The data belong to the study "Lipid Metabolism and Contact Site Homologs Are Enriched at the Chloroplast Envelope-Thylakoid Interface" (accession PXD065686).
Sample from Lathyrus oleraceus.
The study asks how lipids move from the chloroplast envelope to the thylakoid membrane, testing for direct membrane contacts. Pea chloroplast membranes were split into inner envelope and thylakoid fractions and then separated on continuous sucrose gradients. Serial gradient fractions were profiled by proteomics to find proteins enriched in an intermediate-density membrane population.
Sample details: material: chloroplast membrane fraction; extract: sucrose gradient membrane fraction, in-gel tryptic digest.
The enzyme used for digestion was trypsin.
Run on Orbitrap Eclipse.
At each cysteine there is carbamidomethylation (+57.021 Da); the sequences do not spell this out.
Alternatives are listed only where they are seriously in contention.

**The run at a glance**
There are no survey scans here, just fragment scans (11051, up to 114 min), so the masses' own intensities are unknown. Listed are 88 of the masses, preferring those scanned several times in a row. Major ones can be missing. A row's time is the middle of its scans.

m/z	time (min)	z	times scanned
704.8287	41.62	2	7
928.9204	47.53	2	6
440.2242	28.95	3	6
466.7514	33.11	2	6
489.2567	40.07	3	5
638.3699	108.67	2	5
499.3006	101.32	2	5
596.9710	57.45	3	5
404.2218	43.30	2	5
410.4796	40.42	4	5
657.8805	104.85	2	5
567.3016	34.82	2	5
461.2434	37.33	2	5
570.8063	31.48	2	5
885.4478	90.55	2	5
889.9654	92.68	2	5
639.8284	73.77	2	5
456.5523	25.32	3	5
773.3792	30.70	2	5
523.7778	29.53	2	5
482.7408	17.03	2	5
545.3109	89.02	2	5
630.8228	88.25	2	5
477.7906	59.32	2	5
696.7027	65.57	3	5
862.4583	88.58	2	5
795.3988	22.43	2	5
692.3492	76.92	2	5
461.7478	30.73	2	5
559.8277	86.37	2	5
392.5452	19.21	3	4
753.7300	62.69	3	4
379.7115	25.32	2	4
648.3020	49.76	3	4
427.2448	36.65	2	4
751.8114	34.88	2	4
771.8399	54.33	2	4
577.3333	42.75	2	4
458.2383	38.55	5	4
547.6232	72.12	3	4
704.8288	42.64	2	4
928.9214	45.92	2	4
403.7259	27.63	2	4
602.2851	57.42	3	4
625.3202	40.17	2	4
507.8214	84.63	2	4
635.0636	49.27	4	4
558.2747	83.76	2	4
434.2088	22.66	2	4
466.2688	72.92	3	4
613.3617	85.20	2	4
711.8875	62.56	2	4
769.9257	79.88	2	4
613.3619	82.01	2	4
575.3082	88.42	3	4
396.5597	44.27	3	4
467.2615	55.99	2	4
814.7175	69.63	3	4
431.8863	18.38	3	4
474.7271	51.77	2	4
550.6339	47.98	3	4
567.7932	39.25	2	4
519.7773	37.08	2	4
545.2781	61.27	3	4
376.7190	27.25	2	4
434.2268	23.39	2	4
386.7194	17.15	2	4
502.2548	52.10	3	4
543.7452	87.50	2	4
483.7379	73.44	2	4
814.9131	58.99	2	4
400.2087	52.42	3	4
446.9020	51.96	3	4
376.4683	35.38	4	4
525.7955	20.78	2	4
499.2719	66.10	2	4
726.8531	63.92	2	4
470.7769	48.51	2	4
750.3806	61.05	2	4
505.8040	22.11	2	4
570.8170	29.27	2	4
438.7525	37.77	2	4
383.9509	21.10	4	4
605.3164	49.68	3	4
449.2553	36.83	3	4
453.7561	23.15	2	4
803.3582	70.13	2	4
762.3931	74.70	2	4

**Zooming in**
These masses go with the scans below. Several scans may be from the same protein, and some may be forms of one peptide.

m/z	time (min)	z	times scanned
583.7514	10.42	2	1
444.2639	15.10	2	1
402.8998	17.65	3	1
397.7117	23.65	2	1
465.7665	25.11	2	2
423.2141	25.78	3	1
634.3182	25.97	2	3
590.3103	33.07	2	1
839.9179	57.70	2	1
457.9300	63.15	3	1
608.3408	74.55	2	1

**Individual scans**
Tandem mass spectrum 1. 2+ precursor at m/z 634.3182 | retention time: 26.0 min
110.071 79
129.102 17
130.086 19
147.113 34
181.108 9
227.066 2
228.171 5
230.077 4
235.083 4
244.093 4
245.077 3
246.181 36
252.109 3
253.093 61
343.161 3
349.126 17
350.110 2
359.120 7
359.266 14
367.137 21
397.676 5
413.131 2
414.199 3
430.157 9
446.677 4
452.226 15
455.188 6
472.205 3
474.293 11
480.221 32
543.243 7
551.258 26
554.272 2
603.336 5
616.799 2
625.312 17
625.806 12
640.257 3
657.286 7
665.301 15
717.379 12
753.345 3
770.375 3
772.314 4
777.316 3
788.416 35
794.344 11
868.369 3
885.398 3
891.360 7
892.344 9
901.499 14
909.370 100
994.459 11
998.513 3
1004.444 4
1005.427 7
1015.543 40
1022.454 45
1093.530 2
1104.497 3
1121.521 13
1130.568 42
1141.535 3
Candidate: HDNIANEDIVK
Match confidence: confident, 99%
Explained peaks: imm H 110.071, y1-H2O 129.102, y1-NH3 130.086, y1 147.113, int ED-H2O 227.066, y2-H2O 228.171, int DN 230.077, b2-H2O 235.083, int NE 244.093, int ED 245.077, y2 246.181, b2 253.093, int DNI 343.161, b3-H2O 349.126, b3-NH3 350.110, int NED 359.120, y3 359.266, b3 367.137, b7++ 397.676, int DNIA 414.199, int ANED 430.157, b8-NH3++ 446.677, a4 452.226, b8++ 455.188, int NEDI 472.205, y4 474.293, b4 480.221, b5 551.258, y5 603.336, p-H2O++ 625.312, p-NH3++ 625.806, b6 665.301, y6 717.379, b7-NH3 777.316, y7 788.416, b7 794.344, b8-H2O 891.360, b8-NH3 892.344, y8 901.499, b8 909.370, a9 994.459, y9-NH3 998.513, b9-H2O 1004.444, b9-NH3 1005.427, y9 1015.543, b9 1022.454, a10 1093.530, b10-NH3 1104.497, b10 1121.521, y10 1130.568

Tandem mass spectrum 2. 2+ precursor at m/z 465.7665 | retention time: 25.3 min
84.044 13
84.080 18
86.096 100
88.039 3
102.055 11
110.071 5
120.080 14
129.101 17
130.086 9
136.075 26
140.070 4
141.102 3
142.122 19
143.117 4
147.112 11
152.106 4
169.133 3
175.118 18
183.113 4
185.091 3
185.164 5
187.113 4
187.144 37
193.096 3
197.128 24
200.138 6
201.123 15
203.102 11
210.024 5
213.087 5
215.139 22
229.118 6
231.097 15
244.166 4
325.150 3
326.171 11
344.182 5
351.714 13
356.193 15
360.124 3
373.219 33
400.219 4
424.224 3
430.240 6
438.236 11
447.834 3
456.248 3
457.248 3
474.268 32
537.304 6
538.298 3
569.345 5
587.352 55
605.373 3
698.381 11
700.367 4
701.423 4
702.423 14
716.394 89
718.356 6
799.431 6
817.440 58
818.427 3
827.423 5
Candidate: ITELTPTR
Match confidence: confident, 99%
Explained peaks: imm E-H2O 84.044, imm L/I 86.096, imm E 102.055, y1 175.118, a2 187.144, b2-H2O 197.128, int TE-CO 203.102, int TE-H2O 213.087, b2 215.139, int TE 231.097, b3-H2O 326.171, b3 344.182, y3-NH3 356.193, y3 373.219, y7-H2O++ 400.219, p-NH3++ 457.248, y4 474.268, y5-H2O 569.345, y5 587.352, y6-H2O 698.381, y6 716.394, y7-H2O 799.431, y7 817.440

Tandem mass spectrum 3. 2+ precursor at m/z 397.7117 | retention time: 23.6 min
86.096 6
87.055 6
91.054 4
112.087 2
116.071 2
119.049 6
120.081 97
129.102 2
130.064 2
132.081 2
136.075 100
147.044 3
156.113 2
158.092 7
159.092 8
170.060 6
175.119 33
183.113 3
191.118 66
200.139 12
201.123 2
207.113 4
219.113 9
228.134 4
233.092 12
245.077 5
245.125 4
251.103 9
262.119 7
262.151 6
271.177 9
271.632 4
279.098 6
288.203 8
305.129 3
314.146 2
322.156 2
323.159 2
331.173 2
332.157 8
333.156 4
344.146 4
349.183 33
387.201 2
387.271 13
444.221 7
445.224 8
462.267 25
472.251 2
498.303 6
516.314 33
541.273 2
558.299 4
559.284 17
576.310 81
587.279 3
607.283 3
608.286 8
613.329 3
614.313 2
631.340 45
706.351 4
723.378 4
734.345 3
Candidate: AFNISSR
Match confidence: confident, 99%
Explained peaks: imm L/I 86.096, imm N 87.055, imm R-NH3 112.087, imm F 120.081, y1-NH3 158.092, y1 175.119, int IS-H2O 183.113, a2 191.118, int NI-CO 200.139, int IS 201.123, b2 219.113, int NI 228.134, y2-NH3 245.125, int FN 262.119, y2 262.151, y3-H2O 331.173, y3-NH3 332.157, b3 333.156, y3 349.183, y4 462.267, y5-H2O 558.299, y5-NH3 559.284, y5 576.310, y6-NH3 706.351, y6 723.378

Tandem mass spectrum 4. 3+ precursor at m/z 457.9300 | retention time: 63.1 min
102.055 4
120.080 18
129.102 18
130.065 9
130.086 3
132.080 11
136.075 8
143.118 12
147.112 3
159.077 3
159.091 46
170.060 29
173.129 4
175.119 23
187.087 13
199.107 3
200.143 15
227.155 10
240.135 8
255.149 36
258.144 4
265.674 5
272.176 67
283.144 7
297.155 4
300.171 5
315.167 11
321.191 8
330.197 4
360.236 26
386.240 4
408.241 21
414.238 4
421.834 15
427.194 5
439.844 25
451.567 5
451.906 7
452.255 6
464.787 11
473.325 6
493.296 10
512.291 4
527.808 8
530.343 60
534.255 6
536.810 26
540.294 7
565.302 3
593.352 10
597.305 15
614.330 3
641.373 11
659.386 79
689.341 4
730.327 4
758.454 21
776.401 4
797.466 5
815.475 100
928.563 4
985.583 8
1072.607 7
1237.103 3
Candidate: WISGIGVEGIGKR
Match confidence: confident, 99%
Explained peaks: imm E 102.055, imm W 159.091, y1 175.119, int ISG-H2O 240.135, int ISG 258.144, y5++ 265.674, a2 272.176, b2 300.171, int SGIG 315.167, y6-H2O++ 321.191, y6++ 330.197, y3 360.236, y8++ 408.241, p-NH3+++ 452.255, y9++ 464.787, y4 473.325, y10++ 493.296, y11-H2O++ 527.808, y5 530.343, y11++ 536.810, y12++ 593.352, b6 614.330, y6-H2O 641.373, y6 659.386, y7 758.454, y8-H2O 797.466, y8 815.475, y9 928.563, y10 985.583, y11 1072.607

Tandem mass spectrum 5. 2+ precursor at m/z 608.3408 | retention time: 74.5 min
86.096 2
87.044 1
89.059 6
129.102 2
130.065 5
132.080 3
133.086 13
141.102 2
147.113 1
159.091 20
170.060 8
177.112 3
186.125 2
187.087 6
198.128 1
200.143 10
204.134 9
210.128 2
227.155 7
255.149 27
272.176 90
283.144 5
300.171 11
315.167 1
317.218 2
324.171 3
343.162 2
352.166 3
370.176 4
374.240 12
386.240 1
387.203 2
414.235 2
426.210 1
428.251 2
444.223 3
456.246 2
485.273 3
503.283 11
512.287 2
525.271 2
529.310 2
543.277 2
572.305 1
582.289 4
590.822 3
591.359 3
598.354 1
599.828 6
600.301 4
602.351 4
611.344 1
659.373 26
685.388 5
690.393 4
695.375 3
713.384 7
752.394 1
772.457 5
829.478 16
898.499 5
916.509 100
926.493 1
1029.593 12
Relative to scan 4, this peptide measures about 156.10 Da lighter. The peaks in common include that scan's b2. Shifted by that mass: scan 4's y3 to 204.134 (y2 here), y4 to 317.218 (y3 here), y5 to 374.240 (y4 here), y6 to 503.283 (y5 here), y7 to 602.351 (y6 here).
Candidate: WISGIGVEGIGK
Match confidence: confident, 99%
Explained peaks: imm L/I 86.096, y1-H2O 129.102, y1 147.113, imm W 159.091, y2-H2O 186.125, y2 204.134, a2 272.176, b2 300.171, int SGIG 315.167, y3 317.218, int GVEG 343.162, y4 374.240, b3 387.203, b4-H2O 426.210, b4 444.223, y5-H2O 485.273, y5 503.283, p-NH3++ 599.828, y6 602.351, y7 659.373, y8 772.457, y9 829.478, y10-H2O 898.499, y10 916.509, y11 1029.593

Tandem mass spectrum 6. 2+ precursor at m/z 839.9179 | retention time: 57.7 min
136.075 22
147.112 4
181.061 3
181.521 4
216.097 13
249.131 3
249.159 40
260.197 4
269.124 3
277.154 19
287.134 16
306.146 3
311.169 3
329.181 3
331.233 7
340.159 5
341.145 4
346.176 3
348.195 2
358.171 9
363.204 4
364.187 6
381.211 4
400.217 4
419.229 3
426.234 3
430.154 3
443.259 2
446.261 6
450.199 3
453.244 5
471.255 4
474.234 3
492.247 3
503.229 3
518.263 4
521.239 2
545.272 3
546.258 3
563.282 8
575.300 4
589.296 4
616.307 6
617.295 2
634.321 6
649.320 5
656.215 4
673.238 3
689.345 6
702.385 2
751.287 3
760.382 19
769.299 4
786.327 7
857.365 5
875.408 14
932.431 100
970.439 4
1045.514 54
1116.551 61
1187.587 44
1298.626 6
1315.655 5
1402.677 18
Candidate: YLSQAALGDANEDAIK
Match confidence: confident, 99%
Explained peaks: imm Y 136.075, y1 147.112, int SQ 216.097, a2 249.159, y2 260.197, int SQA-H2O 269.124, b2 277.154, int SQA 287.134, int LSQ-H2O 311.169, int LSQ 329.181, y3 331.233, b3-H2O 346.176, int SQAA 358.171, b3 364.187, int LSQA 400.217, int DANE 430.154, y4 446.261, b4-H2O 474.234, b4 492.247, b5-H2O 545.272, b5-NH3 546.258, b5 563.282, y5 575.300, b6-H2O 616.307, b6-NH3 617.295, b6 634.321, y13-H2O++ 649.320, y6 689.345, y7 760.382, y8 875.408, y9 932.431, y10 1045.514, y11 1116.551, y12 1187.587, y13-NH3 1298.626, y13 1315.655, y14 1402.677

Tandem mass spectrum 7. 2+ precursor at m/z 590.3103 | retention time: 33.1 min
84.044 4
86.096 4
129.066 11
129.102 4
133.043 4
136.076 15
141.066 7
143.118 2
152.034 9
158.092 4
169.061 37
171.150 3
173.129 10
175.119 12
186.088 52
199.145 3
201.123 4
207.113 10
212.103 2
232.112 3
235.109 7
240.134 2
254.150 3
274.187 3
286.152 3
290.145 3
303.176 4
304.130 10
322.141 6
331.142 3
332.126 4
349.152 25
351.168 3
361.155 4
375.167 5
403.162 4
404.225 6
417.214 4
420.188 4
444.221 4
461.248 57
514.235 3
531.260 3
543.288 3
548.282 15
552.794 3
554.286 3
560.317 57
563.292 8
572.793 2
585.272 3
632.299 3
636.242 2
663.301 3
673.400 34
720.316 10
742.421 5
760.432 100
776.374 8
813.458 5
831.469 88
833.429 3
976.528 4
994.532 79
Candidate: GQYASLVGTQR
Match confidence: confident, 99%
Explained peaks: imm Q-NH3 84.044, imm L/I 86.096, imm Y 136.076, a2 158.092, b2-NH3 169.061, int SL-CO 173.129, y1 175.119, b2 186.088, int SL 201.123, int YA-CO 207.113, int YA 235.109, y2-NH3 286.152, y2 303.176, int YAS-H2O 304.130, int YAS 322.141, b3-H2O 331.142, b3-NH3 332.126, b3 349.152, b4-NH3 403.162, y3 404.225, b4 420.188, y4-NH3 444.221, y4 461.248, y5-NH3 543.288, y10-H2O++ 552.794, y5 560.317, y6 673.400, y7-H2O 742.421, y7 760.432, y8-H2O 813.458, y8 831.469, y9-H2O 976.528, y9 994.532

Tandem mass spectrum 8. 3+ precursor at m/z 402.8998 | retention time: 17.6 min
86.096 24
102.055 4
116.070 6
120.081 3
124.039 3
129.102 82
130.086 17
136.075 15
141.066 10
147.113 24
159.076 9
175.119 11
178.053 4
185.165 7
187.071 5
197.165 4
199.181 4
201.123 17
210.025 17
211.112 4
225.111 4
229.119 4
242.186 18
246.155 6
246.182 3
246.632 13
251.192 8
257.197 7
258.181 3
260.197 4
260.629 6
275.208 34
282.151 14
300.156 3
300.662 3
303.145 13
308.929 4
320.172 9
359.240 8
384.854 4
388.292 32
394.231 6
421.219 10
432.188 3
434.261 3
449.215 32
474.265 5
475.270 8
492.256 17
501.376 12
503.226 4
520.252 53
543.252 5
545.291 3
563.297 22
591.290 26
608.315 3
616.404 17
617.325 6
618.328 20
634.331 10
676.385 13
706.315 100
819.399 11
Candidate: YREAADIIKK
Match confidence: confident, 99%
Explained peaks: imm L/I 86.096, imm E 102.055, y1-H2O 129.102, y1-NH3 130.086, imm Y 136.075, y1 147.113, int AD-CO 159.076, int AD 187.071, int DI-CO 201.123, b3++ 225.111, int DI 229.119, int IK 242.186, y4++ 251.192, y2-H2O 257.197, y2-NH3 258.181, b4++ 260.629, y2 275.208, int ADI 300.156, b2-NH3 303.145, b2 320.172, y3 388.292, a3 421.219, b3-NH3 432.188, b3 449.215, a4 492.256, y4 501.376, b4-NH3 503.226, b4 520.252, a5 563.297, b5 591.290, y5 616.404, b6 706.315, b7 819.399

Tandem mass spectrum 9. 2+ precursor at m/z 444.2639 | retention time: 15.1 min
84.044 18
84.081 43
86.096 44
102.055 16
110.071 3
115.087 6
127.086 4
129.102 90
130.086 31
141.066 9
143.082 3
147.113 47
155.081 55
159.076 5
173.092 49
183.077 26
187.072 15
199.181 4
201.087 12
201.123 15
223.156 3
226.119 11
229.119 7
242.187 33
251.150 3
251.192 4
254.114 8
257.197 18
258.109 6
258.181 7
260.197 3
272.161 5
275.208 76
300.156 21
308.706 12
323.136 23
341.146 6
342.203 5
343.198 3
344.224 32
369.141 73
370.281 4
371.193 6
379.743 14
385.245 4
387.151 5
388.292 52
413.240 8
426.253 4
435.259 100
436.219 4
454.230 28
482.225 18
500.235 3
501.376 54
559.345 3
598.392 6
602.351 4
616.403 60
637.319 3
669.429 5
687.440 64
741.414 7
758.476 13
Against scan 8, this peptide measures about 319.16 Da lighter. Recurring here: scan 8's y1, y2, y3, y4, y4++ and y5. Shifted by that mass: scan 8's b4 to 201.087 (b2 here), b6 to 387.151 (b4 here), b7 to 500.235 (b5 here).
Candidate: EAADIIKK
Match confidence: confident, 99%
Explained peaks: imm E-H2O 84.044, imm K-NH3 84.081, imm L/I 86.096, a1 102.055, int AA-CO 115.087, y1-H2O 129.102, y1-NH3 130.086, int AA 143.082, y1 147.113, int AD-CO 159.076, a2 173.092, b2-H2O 183.077, int AD 187.072, b2 201.087, int DI-CO 201.123, int DI 229.119, int IK 242.187, y4++ 251.192, b3-H2O 254.114, y2-H2O 257.197, int AAD 258.109, y2-NH3 258.181, y2 275.208, int ADI 300.156, y5++ 308.706, int DII 342.203, y6++ 344.224, b4-H2O 369.141, y3-H2O 370.281, int AADI 371.193, y7++ 379.743, b4 387.151, y3 388.292, int ADII 413.240, p-H2O++ 435.259, b5-H2O 482.225, b5 500.235, y4 501.376, y5-H2O 598.392, y5 616.403, y6-H2O 669.429, y6 687.440, b7 741.414, y7 758.476

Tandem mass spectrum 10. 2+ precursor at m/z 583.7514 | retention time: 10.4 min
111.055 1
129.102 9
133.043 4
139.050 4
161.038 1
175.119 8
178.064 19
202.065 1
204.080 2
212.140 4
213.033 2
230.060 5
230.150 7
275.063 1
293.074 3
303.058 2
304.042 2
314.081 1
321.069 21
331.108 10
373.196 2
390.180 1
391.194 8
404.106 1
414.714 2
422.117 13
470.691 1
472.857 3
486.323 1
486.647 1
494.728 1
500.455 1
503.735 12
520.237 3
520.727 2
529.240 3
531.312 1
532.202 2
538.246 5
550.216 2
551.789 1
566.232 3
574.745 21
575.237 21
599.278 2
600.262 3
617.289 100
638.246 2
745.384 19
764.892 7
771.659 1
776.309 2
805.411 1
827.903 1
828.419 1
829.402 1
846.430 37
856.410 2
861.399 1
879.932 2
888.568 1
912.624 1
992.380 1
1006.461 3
Candidate: CCTKPESER
Match confidence: confident, 99%
Explained peaks: a1 133.043, y1 175.119, int TK-H2O 212.140, int TK 230.150, a2 293.074, b2-H2O 303.058, b2 321.069, y6++ 373.196, int CTK 390.180, y3 391.194, b3-H2O 404.106, y7-H2O++ 414.714, b3 422.117, y8-H2O++ 494.728, y8++ 503.735, y4 520.237, b4-H2O 532.202, b4 550.216, p-H2O++ 574.745, p-NH3++ 575.237, y5-H2O 599.278, y5-NH3 600.262, y5 617.289, y6 745.384, b6 776.309, y7-H2O 828.419, y7-NH3 829.402, y7 846.430, b8 992.380, y8 1006.461

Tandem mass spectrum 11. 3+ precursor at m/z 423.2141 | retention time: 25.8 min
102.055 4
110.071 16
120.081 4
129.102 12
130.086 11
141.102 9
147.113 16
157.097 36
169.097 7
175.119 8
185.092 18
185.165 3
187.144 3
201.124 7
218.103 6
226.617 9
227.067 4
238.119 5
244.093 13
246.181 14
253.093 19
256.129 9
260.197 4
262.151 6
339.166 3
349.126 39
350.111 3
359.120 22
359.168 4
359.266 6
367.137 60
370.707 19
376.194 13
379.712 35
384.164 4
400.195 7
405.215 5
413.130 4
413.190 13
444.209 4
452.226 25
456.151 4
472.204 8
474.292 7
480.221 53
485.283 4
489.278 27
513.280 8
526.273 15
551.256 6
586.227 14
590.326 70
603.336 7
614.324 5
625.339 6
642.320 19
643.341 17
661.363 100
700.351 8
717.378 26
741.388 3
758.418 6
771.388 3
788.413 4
Same neutral mass as scan 1, in a different charge state and at about the same time. Shared peaks include that scan's b5, y1, y2, y3, y4, y5, y6 and y7.
Candidate: HDNIANEDIVK
Match confidence: confident, 99%
Explained peaks: imm E 102.055, imm H 110.071, y1-H2O 129.102, y1-NH3 130.086, y1 147.113, y2 246.181, b2 253.093, b3-H2O 349.126, b3-NH3 350.111, int NED 359.120, y3 359.266, b3 367.137, a4 452.226, int NEDI 472.204, y4 474.292, b4 480.221, b5 551.256, y5 603.336, y6-NH3 700.351, y6 717.378, y7-NH3 771.388, y7 788.413

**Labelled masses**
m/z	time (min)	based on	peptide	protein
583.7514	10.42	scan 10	CCTKPESER	ALB of Bos taurus, a contaminant
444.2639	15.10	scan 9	EAADIIKK	Ribulose bisphosphate carboxylase/oxygenase activase, chloroplastic (A0A9D5AH20)
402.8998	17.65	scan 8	YREAADIIKK	Ribulose bisphosphate carboxylase/oxygenase activase, chloroplastic (A0A9D5AH20)
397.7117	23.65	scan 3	AFNISSR	Phosphate transporter (A0A9D5AUP7)
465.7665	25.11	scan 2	ITELTPTR	Phosphate transporter (A0A9D5AUP7)
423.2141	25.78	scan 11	HDNIANEDIVK	Ribulose bisphosphate carboxylase/oxygenase activase, chloroplastic (A0A9D5AH20)
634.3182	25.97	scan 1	HDNIANEDIVK	Ribulose bisphosphate carboxylase/oxygenase activase, chloroplastic (A0A9D5AH20)
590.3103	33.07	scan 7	GQYASLVGTQR	ABC transporter B member 28 (A0A9D5GX69)
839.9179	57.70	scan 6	YLSQAALGDANEDAIK	a variant or close relative of Ribulose bisphosphate carboxylase/oxygenase activase, chloroplastic (A0A9D5AH20)
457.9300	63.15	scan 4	WISGIGVEGIGKR	Ribulose bisphosphate carboxylase/oxygenase activase, chloroplastic (A0A9D5AH20)
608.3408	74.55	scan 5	WISGIGVEGIGK	Ribulose bisphosphate carboxylase/oxygenase activase, chloroplastic (A0A9D5AH20)

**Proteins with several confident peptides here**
- Scans 1, 4, 5, 6, 8, 9 and 11: 6 peptides of Ribulose bisphosphate carboxylase/oxygenase activase, chloroplastic (KIW84_053606, A0A9D5AH20) or of its close relatives.
- Scans 2 and 3: 2 peptides of Phosphate transporter (KIW84_043429, A0A9D5AUP7). These scans cover residues 144-150 and 526-533 of its 615 residues.